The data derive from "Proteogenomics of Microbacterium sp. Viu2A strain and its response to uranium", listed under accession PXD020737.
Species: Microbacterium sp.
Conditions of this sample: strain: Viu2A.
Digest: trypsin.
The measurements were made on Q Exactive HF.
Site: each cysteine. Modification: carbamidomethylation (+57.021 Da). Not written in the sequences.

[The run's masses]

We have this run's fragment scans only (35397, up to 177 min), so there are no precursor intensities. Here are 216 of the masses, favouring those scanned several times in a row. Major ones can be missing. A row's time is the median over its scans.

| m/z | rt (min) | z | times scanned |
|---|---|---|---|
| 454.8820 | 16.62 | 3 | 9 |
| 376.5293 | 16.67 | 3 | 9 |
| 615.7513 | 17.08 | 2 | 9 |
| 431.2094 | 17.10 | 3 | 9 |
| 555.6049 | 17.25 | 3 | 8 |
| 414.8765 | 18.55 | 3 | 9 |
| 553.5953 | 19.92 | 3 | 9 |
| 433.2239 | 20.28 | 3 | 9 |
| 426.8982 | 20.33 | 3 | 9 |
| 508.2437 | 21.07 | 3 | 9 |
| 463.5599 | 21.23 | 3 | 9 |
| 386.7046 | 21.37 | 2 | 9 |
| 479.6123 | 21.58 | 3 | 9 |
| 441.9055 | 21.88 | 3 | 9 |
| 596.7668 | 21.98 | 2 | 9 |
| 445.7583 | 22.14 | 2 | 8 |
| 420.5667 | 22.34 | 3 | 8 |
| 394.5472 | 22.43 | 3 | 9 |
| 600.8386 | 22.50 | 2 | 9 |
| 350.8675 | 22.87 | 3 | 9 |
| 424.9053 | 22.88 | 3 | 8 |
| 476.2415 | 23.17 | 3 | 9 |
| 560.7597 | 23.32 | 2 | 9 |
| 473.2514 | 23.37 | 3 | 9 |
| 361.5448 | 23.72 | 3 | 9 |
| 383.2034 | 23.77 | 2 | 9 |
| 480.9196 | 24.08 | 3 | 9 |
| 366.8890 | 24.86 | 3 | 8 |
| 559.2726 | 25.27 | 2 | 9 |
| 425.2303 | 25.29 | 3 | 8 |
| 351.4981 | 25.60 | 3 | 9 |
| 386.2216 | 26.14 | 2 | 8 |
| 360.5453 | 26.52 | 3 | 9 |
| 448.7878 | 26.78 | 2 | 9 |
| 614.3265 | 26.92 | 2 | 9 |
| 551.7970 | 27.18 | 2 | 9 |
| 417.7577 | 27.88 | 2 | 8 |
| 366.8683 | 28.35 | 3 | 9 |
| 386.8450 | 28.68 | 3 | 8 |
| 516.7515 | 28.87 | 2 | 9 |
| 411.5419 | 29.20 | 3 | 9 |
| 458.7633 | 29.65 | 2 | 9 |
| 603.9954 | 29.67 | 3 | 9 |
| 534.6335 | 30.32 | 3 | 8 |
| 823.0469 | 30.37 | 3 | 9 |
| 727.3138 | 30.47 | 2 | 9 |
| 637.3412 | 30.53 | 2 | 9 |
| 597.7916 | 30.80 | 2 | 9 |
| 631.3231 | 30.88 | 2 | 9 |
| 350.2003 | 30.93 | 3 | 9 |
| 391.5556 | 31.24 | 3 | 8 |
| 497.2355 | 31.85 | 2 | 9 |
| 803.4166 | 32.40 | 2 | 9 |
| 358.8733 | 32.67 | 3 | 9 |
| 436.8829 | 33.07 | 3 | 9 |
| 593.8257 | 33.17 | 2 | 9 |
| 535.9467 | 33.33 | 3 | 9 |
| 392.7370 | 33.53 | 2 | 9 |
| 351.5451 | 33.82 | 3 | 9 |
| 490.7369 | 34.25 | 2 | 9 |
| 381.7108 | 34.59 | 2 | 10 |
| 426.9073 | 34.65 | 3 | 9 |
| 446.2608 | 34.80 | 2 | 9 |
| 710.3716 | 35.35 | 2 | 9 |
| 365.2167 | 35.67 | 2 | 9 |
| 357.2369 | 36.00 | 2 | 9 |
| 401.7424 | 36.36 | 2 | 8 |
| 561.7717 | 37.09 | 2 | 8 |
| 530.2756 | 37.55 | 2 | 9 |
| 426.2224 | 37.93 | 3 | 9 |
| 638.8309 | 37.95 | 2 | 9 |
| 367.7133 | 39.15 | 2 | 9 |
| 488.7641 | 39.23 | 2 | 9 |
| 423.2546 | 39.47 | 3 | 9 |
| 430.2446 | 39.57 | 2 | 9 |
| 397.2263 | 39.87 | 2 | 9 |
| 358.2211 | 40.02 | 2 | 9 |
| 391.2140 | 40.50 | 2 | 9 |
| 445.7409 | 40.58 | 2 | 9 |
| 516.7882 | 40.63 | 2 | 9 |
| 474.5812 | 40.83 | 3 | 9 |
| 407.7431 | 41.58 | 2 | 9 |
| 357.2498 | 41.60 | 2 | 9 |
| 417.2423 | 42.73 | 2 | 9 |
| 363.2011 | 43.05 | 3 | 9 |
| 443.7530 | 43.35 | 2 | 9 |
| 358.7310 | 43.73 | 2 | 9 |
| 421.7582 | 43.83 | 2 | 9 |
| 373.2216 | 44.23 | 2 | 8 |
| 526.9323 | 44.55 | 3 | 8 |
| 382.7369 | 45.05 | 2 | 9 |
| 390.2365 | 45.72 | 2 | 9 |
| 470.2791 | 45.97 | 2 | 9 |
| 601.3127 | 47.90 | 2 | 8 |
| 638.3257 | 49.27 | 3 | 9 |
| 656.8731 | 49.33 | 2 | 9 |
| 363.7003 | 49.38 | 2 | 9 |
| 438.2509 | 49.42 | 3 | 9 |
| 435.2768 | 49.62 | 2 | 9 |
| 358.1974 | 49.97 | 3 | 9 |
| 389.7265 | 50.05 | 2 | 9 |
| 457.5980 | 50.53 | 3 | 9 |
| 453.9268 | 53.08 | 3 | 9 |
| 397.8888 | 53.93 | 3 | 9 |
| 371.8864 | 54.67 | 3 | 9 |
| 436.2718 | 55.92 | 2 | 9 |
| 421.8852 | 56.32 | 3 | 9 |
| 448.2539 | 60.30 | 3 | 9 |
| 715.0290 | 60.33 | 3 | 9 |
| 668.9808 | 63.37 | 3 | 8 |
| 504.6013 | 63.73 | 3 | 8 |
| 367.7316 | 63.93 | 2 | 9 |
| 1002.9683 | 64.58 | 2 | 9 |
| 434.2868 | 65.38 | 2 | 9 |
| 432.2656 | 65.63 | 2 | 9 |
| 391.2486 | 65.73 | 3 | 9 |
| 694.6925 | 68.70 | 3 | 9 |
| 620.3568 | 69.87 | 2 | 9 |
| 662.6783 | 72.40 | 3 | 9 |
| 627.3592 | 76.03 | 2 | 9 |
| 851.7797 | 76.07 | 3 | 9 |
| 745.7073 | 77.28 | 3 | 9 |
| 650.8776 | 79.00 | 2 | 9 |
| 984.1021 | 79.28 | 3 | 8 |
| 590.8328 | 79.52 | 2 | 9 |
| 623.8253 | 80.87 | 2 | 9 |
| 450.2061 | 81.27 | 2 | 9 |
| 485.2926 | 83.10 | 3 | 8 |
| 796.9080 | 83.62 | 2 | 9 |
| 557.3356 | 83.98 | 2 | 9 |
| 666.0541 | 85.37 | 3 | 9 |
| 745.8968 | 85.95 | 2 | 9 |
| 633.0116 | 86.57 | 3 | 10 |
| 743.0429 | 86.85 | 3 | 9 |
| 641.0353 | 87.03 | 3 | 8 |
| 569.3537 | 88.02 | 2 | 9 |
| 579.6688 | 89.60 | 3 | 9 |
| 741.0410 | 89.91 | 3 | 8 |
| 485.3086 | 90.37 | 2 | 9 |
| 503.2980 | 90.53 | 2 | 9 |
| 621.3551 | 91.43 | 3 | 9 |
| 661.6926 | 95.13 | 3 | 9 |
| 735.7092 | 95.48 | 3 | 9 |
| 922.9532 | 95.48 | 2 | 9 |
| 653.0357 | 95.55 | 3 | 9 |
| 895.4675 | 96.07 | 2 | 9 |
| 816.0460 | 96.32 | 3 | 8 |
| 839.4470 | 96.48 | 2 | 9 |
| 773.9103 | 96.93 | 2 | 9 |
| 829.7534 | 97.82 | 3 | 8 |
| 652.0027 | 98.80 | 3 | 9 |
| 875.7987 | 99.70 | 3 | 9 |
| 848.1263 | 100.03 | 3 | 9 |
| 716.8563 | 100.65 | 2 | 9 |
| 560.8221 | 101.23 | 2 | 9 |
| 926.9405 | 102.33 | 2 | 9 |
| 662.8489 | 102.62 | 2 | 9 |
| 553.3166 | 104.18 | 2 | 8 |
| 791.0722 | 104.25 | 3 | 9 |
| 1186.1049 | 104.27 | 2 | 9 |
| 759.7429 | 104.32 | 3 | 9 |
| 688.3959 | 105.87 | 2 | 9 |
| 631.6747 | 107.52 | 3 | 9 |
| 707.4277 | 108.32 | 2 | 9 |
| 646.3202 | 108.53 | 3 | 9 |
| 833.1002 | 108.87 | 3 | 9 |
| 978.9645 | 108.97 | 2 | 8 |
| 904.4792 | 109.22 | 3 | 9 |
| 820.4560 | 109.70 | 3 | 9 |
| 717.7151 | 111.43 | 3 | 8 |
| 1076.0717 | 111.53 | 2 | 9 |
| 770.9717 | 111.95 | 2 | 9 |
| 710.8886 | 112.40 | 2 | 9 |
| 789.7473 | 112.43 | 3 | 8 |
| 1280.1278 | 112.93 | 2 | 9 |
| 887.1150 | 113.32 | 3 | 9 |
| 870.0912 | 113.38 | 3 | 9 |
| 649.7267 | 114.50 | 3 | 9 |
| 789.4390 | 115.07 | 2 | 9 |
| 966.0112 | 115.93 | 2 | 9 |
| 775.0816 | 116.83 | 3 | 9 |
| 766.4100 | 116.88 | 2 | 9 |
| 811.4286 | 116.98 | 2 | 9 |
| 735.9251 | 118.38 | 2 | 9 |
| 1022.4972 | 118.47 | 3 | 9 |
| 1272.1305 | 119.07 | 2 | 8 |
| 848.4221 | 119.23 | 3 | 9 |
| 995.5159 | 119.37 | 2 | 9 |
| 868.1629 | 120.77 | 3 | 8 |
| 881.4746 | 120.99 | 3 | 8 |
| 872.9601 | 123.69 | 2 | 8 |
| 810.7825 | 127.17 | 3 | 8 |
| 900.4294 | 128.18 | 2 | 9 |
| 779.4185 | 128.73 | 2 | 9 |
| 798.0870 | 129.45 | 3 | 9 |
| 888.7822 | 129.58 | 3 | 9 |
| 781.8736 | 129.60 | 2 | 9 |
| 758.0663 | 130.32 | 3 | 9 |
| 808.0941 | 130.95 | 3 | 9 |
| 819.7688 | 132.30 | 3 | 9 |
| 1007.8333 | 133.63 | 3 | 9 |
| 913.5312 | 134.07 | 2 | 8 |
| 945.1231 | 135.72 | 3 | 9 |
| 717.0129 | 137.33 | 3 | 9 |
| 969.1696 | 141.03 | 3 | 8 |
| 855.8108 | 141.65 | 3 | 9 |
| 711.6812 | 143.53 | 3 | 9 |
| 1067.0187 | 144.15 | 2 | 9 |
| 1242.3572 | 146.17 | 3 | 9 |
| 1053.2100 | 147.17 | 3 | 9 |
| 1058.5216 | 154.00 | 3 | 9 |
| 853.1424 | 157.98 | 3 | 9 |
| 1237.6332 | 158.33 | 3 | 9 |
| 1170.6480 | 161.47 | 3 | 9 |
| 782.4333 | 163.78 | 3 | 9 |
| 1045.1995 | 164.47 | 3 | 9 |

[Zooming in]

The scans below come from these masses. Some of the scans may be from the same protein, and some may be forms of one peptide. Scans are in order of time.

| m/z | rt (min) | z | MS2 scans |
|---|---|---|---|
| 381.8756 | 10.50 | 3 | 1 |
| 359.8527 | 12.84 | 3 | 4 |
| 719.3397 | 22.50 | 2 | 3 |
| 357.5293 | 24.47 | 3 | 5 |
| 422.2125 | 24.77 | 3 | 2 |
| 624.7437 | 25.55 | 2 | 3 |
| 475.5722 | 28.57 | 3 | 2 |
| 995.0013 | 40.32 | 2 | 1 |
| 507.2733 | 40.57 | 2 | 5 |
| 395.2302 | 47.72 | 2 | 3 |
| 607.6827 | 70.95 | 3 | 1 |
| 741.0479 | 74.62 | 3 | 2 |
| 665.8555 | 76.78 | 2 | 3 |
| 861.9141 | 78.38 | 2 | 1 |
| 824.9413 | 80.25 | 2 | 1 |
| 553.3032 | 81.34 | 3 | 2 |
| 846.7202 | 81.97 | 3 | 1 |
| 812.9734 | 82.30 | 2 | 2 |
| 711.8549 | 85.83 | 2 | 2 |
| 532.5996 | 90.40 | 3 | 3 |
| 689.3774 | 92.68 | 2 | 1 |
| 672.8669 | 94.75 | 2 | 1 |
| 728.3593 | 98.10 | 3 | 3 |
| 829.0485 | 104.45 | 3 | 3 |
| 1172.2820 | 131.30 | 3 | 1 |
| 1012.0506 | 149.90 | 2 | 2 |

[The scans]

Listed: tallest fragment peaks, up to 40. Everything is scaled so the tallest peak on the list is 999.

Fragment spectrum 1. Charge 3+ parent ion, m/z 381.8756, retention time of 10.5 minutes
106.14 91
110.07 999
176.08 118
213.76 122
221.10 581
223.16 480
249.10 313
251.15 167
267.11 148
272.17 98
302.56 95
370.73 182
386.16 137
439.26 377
Peptide matches: {"EHHIAQRPR": "90%"}
Identified fragments:
* 110.07 = H immonium
* 223.16 = internal-HI-28
* 249.10 = b2-18
* 251.15 = internal-HI
* 267.11 = b2
* 272.17 = y2
* 370.73 = y6^2+
* 386.16 = b3-18
* 439.26 = y7^2+

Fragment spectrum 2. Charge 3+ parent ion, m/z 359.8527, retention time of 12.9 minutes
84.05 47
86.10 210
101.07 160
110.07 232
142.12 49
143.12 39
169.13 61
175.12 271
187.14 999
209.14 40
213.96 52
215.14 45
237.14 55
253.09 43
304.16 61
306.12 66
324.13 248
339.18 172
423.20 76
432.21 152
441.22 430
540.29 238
Peptide matches: {"TIADHVHER": "99%"}
Identified fragments:
* 84.05 = E-18 immonium
* 86.10 = L/I immonium
* 110.07 = H immonium
* 175.12 = y1
* 187.14 = a2
* 209.14 = internal-HV-28
* 215.14 = b2
* 237.14 = internal-HV
* 253.09 = internal-DH
* 304.16 = y2
* 324.13 = internal-ADH
* 339.18 = y5^2+
* 423.20 = y3-18
* 432.21 = y7^2+
* 441.22 = y3
* 540.29 = y4

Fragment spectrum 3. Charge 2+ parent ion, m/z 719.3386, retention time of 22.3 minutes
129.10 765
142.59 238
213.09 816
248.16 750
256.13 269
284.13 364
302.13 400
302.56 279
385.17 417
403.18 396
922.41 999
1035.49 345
Peptide matches: {"(ac)-STATLSKDDNDTK": "90%"}
Identified fragments:
* 129.10 = y1-18
* 213.09 = b2-18
* 248.16 = y2
* 284.13 = b3-18
* 302.13 = b3
* 385.17 = b4-18
* 403.18 = b4
* 922.41 = y8
* 1035.49 = y9

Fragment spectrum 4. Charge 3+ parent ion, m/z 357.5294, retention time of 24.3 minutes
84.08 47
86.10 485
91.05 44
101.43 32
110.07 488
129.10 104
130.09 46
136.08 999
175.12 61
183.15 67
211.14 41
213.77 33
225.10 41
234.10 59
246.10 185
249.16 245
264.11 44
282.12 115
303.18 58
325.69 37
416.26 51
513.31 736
Peptide matches: {"YIGSHPLAGR": "99%"}
Identified fragments:
* 86.10 = L/I immonium
* 110.07 = H immonium
* 136.08 = Y immonium
* 175.12 = y1
* 183.15 = internal-PL-28
* 211.14 = internal-PL
* 225.10 = internal-SH
* 249.16 = a2
* 264.11 = internal-GSH-18
* 282.12 = internal-GSH
* 303.18 = y3
* 325.69 = y6^2+
* 416.26 = y4
* 513.31 = y5

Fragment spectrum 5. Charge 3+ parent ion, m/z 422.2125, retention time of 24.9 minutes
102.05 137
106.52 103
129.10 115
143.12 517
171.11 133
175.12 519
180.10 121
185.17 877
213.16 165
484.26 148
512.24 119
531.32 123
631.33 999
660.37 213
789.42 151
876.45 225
Peptide matches: {"AGLM(ox)SEEDLKR": "99%"}
Identified fragments:
* 102.05 = E immonium
* 175.12 = y1
* 512.24 = y8^2+
* 531.32 = y4
* 660.37 = y5
* 789.42 = y6
* 876.45 = y7

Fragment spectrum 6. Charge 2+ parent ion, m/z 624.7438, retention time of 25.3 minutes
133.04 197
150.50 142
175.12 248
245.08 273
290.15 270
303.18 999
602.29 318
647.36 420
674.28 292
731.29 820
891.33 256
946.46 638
Peptide matches: {"EDLCGPGDDDR": "99%"}
Identified fragments:
* 133.04 = C(cam) immonium
* 175.12 = y1
* 245.08 = b2
* 290.15 = y2
* 674.28 = y6
* 731.29 = y7
* 891.33 = y8

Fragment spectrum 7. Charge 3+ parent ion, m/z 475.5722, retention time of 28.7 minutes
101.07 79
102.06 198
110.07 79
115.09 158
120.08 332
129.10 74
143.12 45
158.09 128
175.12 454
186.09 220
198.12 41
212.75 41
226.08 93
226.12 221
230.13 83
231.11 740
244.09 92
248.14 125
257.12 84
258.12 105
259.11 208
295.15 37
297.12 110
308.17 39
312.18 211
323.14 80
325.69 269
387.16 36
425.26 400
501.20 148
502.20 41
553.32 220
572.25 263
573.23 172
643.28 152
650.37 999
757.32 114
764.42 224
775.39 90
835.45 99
Peptide matches: {"QFENAANPQIHR": "99%"}
Identified fragments:
* 101.07 = a1
* 102.06 = E immonium
* 110.07 = H immonium
* 120.08 = F immonium
* 158.09 = y1-17
* 175.12 = y1
* 186.09 = internal-NA
* 198.12 = internal-PQ-28
* 226.08 = internal-EN-18
* 226.12 = internal-PQ
* 244.09 = internal-EN
* 248.14 = a2
* 257.12 = internal-NAA
* 258.12 = b2-18
* 259.11 = b2-17
* 295.15 = y2-17
* 312.18 = y2
* 325.69 = y5^2+
* 387.16 = b3-18
* 425.26 = y3
* 502.20 = b4-17
* 553.32 = y4
* 572.25 = b5-18
* 573.23 = b5-17
* 643.28 = b6-18
* 650.37 = y5
* 757.32 = b7-18
* 764.42 = y6
* 835.45 = y7

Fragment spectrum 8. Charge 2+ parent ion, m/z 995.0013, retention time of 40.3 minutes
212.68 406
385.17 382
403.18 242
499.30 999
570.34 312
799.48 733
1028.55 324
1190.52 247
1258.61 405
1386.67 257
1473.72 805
Against scan 3, the neutral mass is about 551.33 Da heavier. Shared peaks include scan 3's b4. Moved by the same mass: that scan's y2 to 799.48 (y8 here), y8 to 1473.72 (y14 here).
Peptide matches: {"(ac)-STATLSKDDNDTKAPLGGR": "90%"}
Identified fragments:
* 385.17 = b4-18
* 403.18 = b4
* 499.30 = y5
* 570.34 = y6
* 799.48 = y8
* 1028.55 = y10
* 1190.52 = b11
* 1258.61 = y12
* 1386.67 = y13
* 1473.72 = y14

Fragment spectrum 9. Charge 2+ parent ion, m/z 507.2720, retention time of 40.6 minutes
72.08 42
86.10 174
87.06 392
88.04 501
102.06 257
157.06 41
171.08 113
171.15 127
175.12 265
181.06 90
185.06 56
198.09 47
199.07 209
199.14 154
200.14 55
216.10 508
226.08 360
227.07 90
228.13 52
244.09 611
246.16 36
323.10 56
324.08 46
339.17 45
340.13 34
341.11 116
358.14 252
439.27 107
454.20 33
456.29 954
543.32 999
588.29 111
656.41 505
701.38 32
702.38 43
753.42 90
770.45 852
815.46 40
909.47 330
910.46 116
Peptide matches: {"NENLSPLAR": "99%"}
Identified fragments:
* 86.10 = L/I immonium
* 87.06 = a1
* 102.06 = E immonium
* 175.12 = y1
* 216.10 = a2
* 226.08 = b2-18
* 227.07 = b2-17
* 228.13 = internal-NL
* 244.09 = b2
* 246.16 = y2
* 340.13 = b3-18
* 341.11 = b3-17
* 358.14 = b3
* 439.27 = y4-17
* 456.29 = y4
* 543.32 = y5
* 656.41 = y6
* 753.42 = y7-17
* 770.45 = y7

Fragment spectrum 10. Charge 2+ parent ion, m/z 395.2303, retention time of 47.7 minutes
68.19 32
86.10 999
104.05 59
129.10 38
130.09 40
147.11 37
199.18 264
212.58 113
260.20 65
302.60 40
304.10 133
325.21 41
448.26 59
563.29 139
Peptide matches: {"IIDGMIK": "99%"}
Identified fragments:
* 86.10 = L/I immonium
* 104.05 = M immonium
* 129.10 = y1-18
* 130.09 = y1-17
* 147.11 = y1
* 199.18 = a2
* 260.20 = y2
* 304.10 = internal-DGM
* 448.26 = y4
* 563.29 = y5

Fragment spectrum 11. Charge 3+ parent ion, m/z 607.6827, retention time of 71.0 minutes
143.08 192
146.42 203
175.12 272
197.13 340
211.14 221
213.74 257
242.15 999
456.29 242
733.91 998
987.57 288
Peptide matches: {"AAVLPLSRNENLSPLAR": "90%"}
Identified fragments:
* 143.08 = b2
* 175.12 = y1
* 211.14 = internal-LP
* 242.15 = b3
* 456.29 = y4
* 733.91 = y13^2+

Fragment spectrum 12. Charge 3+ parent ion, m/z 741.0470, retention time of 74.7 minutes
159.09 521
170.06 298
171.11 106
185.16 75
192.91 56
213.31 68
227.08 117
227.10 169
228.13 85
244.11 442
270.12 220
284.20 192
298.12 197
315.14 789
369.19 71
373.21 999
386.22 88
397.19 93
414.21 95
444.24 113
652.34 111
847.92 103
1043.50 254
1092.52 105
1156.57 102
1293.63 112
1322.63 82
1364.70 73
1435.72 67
Peptide matches: {"WGAVIAASTAHINVDEAAAPEK": "90%"}
Identified fragments:
* 159.09 = W immonium
* 171.11 = internal-AV
* 227.10 = internal-PE
* 228.13 = internal-IN
* 244.11 = b2
* 284.20 = internal-AVI
* 315.14 = b3
* 373.21 = y3
* 386.22 = a4
* 397.19 = internal-STAH
* 414.21 = b4
* 444.24 = y4
* 847.92 = y17^2+
* 1043.50 = y10
* 1156.57 = y11
* 1293.63 = y12

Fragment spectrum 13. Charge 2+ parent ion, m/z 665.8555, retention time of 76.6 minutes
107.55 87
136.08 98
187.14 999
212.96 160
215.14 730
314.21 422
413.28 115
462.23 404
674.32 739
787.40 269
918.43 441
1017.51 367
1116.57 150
Peptide matches: {"TIVVMIPDTGER": "99%"}
Identified fragments:
* 187.14 = a2
* 215.14 = b2
* 314.21 = b3
* 413.28 = b4
* 462.23 = y4
* 674.32 = y6
* 787.40 = y7
* 918.43 = y8
* 1017.51 = y9
* 1116.57 = y10

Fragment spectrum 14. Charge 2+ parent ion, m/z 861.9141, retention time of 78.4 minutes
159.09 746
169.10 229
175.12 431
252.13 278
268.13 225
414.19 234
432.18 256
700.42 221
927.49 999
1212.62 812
Peptide matches: {"SSWAVDFDDAGAIGRR": "60%"}
Identified fragments:
* 159.09 = W immonium
* 175.12 = y1
* 432.18 = b4
* 700.42 = y7

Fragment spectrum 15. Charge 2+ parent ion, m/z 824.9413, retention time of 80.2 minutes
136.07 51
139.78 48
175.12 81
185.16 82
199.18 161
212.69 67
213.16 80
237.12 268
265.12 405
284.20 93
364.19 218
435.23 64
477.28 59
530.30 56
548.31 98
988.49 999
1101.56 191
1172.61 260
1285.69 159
Peptide matches: {"TYVIALPCVDVKDR": "90%"}
Identified fragments:
* 136.07 = Y immonium
* 175.12 = y1
* 185.16 = internal-VI-28
* 213.16 = internal-VI
* 237.12 = a2
* 265.12 = b2
* 284.20 = internal-VIA
* 364.19 = b3
* 530.30 = b5-18
* 548.31 = b5
* 988.49 = y8
* 1101.56 = y9
* 1172.61 = y10
* 1285.69 = y11

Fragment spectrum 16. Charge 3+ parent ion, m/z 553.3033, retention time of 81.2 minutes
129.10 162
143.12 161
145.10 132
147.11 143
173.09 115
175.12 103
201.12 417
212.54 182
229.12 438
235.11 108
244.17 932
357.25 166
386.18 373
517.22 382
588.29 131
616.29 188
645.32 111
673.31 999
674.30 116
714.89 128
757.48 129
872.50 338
Peptide matches: {"GRGDMVGLDSSIILPK": "99%"}
Identified fragments:
* 129.10 = y1-18
* 147.11 = y1
* 201.12 = internal-SI
* 229.12 = internal-LD
* 244.17 = y2
* 357.25 = y3
* 386.18 = b4
* 517.22 = b5
* 588.29 = a6
* 616.29 = b6
* 673.31 = b7
* 757.48 = y7
* 872.50 = y8

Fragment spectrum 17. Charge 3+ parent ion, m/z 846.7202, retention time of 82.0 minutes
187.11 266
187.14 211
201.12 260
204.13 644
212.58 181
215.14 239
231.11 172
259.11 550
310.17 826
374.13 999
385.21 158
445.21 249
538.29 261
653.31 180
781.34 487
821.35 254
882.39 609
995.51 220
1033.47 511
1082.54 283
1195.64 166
Peptide matches: {"(pyro)-QFDVPEDDRAHYSAGTIDVEYK": "90%"}
Identified fragments:
* 187.14 = internal-TI-28
* 215.14 = internal-TI
* 231.11 = a2
* 259.11 = b2
* 310.17 = y2
* 374.13 = b3
* 538.29 = y4
* 653.31 = y5
* 995.51 = y9
* 1033.47 = y18^2+
* 1082.54 = y10

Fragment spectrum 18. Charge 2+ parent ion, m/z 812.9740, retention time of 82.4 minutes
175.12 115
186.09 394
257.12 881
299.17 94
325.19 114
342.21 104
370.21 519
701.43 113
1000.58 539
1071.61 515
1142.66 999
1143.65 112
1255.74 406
Peptide matches: {"ANALIAAGLEGVKLER": "99%"}
Identified fragments:
* 175.12 = y1
* 186.09 = b2
* 257.12 = b3
* 299.17 = internal-NAL
* 342.21 = a4
* 370.21 = b4
* 701.43 = y6
* 1000.58 = y9
* 1071.61 = y10
* 1142.66 = y11
* 1255.74 = y12

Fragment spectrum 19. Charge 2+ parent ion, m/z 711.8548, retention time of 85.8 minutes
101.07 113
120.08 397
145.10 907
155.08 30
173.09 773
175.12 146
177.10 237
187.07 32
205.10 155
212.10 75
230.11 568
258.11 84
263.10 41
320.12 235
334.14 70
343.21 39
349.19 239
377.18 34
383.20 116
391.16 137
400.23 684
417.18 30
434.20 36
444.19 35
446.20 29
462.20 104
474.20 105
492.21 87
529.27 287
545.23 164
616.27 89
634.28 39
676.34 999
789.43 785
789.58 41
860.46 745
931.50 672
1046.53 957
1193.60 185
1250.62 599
Peptide matches: none found

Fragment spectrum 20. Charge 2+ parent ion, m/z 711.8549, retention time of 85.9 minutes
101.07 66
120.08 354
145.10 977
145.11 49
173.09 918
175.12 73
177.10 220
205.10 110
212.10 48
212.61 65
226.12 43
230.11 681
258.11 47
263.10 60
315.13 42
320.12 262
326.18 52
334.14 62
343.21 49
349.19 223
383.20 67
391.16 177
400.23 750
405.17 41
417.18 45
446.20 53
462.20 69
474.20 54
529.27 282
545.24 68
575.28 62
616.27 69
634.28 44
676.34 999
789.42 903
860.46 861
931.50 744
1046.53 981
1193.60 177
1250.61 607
Peptide matches: no confident match

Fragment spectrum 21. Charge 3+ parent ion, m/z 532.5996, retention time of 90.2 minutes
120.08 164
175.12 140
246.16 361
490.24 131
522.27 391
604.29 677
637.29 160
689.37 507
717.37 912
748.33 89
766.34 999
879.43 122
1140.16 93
Peptide matches: {"FRADNLIEDFEAR": "99%"}
Identified fragments:
* 120.08 = F immonium
* 175.12 = y1
* 246.16 = y2
* 490.24 = b4
* 522.27 = y4
* 604.29 = b5
* 637.29 = y5
* 689.37 = a6
* 717.37 = b6
* 748.33 = y6-18
* 766.34 = y6
* 879.43 = y7

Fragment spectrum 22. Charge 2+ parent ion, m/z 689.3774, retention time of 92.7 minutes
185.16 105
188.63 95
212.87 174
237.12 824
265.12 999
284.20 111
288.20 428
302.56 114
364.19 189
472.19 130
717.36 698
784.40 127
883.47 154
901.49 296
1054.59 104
Relative to scan 15, the neutral mass is about 271.13 Da lighter. Shared peaks include that scan's b2 and b3. Moved by the same mass: scan 15's y8 to 717.36 (y6 here), y10 to 901.49 (y8 here).
Peptide matches: {"TYVIALPCVDVK": "90%"}
Identified fragments:
* 237.12 = a2
* 265.12 = b2
* 284.20 = internal-VIA
* 364.19 = b3
* 472.19 = internal-PCVD
* 717.36 = y6
* 883.47 = y8-18
* 901.49 = y8

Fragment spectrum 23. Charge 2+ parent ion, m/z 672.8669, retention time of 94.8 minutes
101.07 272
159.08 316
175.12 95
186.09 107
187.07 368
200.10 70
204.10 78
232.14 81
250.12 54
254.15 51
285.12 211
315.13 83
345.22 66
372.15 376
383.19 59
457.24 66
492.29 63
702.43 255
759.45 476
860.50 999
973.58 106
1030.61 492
Peptide matches: {"DAQGITGPLFLGR": "99%"}
Identified fragments:
* 101.07 = Q immonium
* 159.08 = a2
* 175.12 = y1
* 186.09 = internal-QG
* 187.07 = b2
* 200.10 = internal-AQ
* 232.14 = y2
* 315.13 = b3
* 345.22 = y3
* 372.15 = b4
* 492.29 = y4
* 702.43 = y6
* 759.45 = y7
* 860.50 = y8
* 973.58 = y9
* 1030.61 = y10

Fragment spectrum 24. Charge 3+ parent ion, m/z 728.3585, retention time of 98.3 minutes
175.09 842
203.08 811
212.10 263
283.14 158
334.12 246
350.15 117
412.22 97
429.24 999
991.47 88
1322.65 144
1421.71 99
Peptide matches: {"AMMAFLVDAYREEQVPNAK": "60%"}
Identified fragments:
* 175.09 = a2
* 203.08 = b2
* 212.10 = internal-PN
* 283.14 = internal-PNA
* 334.12 = b3
* 350.15 = internal-MAF
* 412.22 = y4-17
* 429.24 = y4

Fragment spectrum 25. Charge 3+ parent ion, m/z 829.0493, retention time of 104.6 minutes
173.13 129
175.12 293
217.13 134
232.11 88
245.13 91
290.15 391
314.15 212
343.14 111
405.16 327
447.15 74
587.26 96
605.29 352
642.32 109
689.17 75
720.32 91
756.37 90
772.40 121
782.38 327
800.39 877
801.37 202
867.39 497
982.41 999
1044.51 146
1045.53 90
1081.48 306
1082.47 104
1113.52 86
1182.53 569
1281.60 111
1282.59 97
Peptide matches: {"RQDEIGTPFCVTVDFDSLDDR": "99%"}
Identified fragments:
* 175.12 = y1
* 217.13 = internal-PF-28
* 245.13 = internal-PF
* 290.15 = y2
* 405.16 = internal-PFC
* 605.29 = y5
* 642.32 = b5
* 720.32 = y6
* 772.40 = a7
* 782.38 = b7-18
* 800.39 = b7
* 801.37 = b14-17^2+
* 867.39 = y7
* 982.41 = y8
* 1044.51 = b9
* 1081.48 = y9
* 1182.53 = y10
* 1281.60 = y11

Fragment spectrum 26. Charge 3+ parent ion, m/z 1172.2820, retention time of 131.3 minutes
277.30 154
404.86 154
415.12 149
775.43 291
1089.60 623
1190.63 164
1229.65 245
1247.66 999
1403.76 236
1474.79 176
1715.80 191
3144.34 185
Peptide matches: {"ETTAQEILRDTDGAVDILVAGVGTGGTVTGTGQALK": "60%"}
Identified fragments:
* 775.43 = y8
* 1089.60 = y12
* 1190.63 = y13
* 1229.65 = y14-18
* 1247.66 = y14
* 1403.76 = y16
* 1474.79 = y17
* 1715.80 = b16

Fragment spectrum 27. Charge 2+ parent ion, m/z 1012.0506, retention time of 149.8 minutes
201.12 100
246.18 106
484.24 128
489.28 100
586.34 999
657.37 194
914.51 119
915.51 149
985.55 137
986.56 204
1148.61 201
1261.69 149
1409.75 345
Peptide matches: {"LDLSSVFLYAGSIAPGWVK": "90%"}
Identified fragments:
* 201.12 = a2
* 246.18 = y2
* 489.28 = y4
* 586.34 = y5
* 657.37 = y6
* 914.51 = y9
* 985.55 = y10
* 1148.61 = y11
* 1261.69 = y12

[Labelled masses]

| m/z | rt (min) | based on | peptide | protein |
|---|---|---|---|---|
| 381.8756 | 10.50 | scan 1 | EHHIAQRPR | Cytochrome bc1 complex cytochrome b subunit (A0AAD3X5L8) |
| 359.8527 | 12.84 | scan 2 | TIADHVHER | Threonine aldolase (A0A4Y4B7D6) |
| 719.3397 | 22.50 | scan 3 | (ac)-STATLSKDDNDTK | Cytochrome bc1 complex cytochrome b subunit (A0AAD3X5L8) |
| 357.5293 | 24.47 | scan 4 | YIGSHPLAGR | Prephenate dehydrogenase (A0AAD3X5V1) |
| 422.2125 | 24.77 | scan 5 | AGLM(ox)SEEDLKR | ilvD |
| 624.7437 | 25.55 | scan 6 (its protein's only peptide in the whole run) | EDLCGPGDDDR | DUF2142 domain-containing protein (A0ACD4B2U7) (rests on one peptide) |
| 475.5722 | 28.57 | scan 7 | QFENAANPQIHR | cysK |
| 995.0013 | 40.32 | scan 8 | (ac)-STATLSKDDNDTKAPLGGR | Cytochrome bc1 complex cytochrome b subunit (A0AAD3X5L8) |
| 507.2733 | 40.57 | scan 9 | NENLSPLAR | Glycine--tRNA ligase (A0ACD4B4R8) |
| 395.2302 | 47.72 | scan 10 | IIDGMIK | Cytochrome bc1 complex cytochrome b subunit (A0AAD3X5L8) |
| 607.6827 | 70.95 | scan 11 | AAVLPLSRNENLSPLAR | Glycine--tRNA ligase (A0ACD4B4R8) |
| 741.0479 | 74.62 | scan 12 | WGAVIAASTAHINVDEAAAPEK | Threonine aldolase (A0A4Y4B7D6) |
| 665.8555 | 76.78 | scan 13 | TIVVMIPDTGER | cysK |
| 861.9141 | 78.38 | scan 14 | SSWAVDFDDAGAIGRR (uncertain) | Glycine--tRNA ligase (A0ACD4B4R8), if the peptide is right |
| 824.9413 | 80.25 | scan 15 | TYVIALPCVDVKDR | Ferredoxin family protein (A0ACD4B2L4) |
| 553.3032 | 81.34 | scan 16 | GRGDMVGLDSSIILPK | Glycine--tRNA ligase (A0ACD4B4R8) |
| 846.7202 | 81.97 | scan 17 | (pyro)-QFDVPEDDRAHYSAGTIDVEYK | Glycine--tRNA ligase (A0ACD4B4R8) |
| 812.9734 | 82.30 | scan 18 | ANALIAAGLEGVKLER | pgm |
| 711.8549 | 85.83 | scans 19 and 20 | unlabelled | - |
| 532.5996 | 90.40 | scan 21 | FRADNLIEDFEAR | Glycine--tRNA ligase (A0ACD4B4R8) |
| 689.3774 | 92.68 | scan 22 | TYVIALPCVDVK | Ferredoxin family protein (A0ACD4B2L4) |
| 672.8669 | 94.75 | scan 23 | DAQGITGPLFLGR | pgm |
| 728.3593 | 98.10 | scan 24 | AMMAFLVDAYREEQVPNAK (uncertain) | Glycine--tRNA ligase (A0ACD4B4R8), if the peptide is right |
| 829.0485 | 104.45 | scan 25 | RQDEIGTPFCVTVDFDSLDDR | Glycine--tRNA ligase (A0ACD4B4R8) |
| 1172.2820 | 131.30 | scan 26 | ETTAQEILRDTDGAVDILVAGVGTGGTVTGTGQALK (uncertain) | cysK, if the peptide is right |
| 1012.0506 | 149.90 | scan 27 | LDLSSVFLYAGSIAPGWVK | ilvD |

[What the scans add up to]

- Scans 1, 3, 8 and 10: 4 peptides of Cytochrome bc1 complex cytochrome b subunit (F6W70_10200, A0AAD3X5L8, Microbacterium maritypicum). These scans cover residues 2-20, 186-192 and 374-382 of its 603 residues.
- Scans 2 and 12: 2 peptides of Threonine aldolase (MLI01_26260, A0A4Y4B7D6, Microbacterium maritypicum). These scans cover residues 83-104 and 162-170 of its 355 residues.
- Scans 5 and 27: 2 peptides of Dihydroxy-acid dehydratase (ilvD, A0AAD3X7C0, Microbacterium maritypicum). These scans cover residues 148-166 and 189-199 of its 572 residues.
- Scans 7 and 13: 2 peptides of Cysteine synthase A (cysK, A0ACD4B229, Microbacterium maritypicum). These scans cover residues 145-156 and 288-299 of its 312 residues. Scan 26 may belong here too.
- Scans 9, 11, 16, 17, 21 and 25: 6 peptides of Glycine--tRNA ligase (NMQ05_16380, A0ACD4B4R8, Microbacterium maritypicum). These scans cover residues 58-73, 99-111, 251-272, 368-384 and 410-430 of its 461 residues. Scans 14 and 24 may belong here too.
- Scans 15 and 22: 2 peptides of Ferredoxin family protein (NMQ05_11790, A0ACD4B2L4, Microbacterium maritypicum). These scans cover residues 2-15 of its 106 residues.
- Scans 18 and 23: 2 peptides of Phosphoglucomutase (Alpha-D-glucose-1,6-bisphosphate-dependent) (pgm, A0ACD4B4C6, Microbacterium maritypicum). These scans cover residues 71-83 and 179-194 of its 547 residues.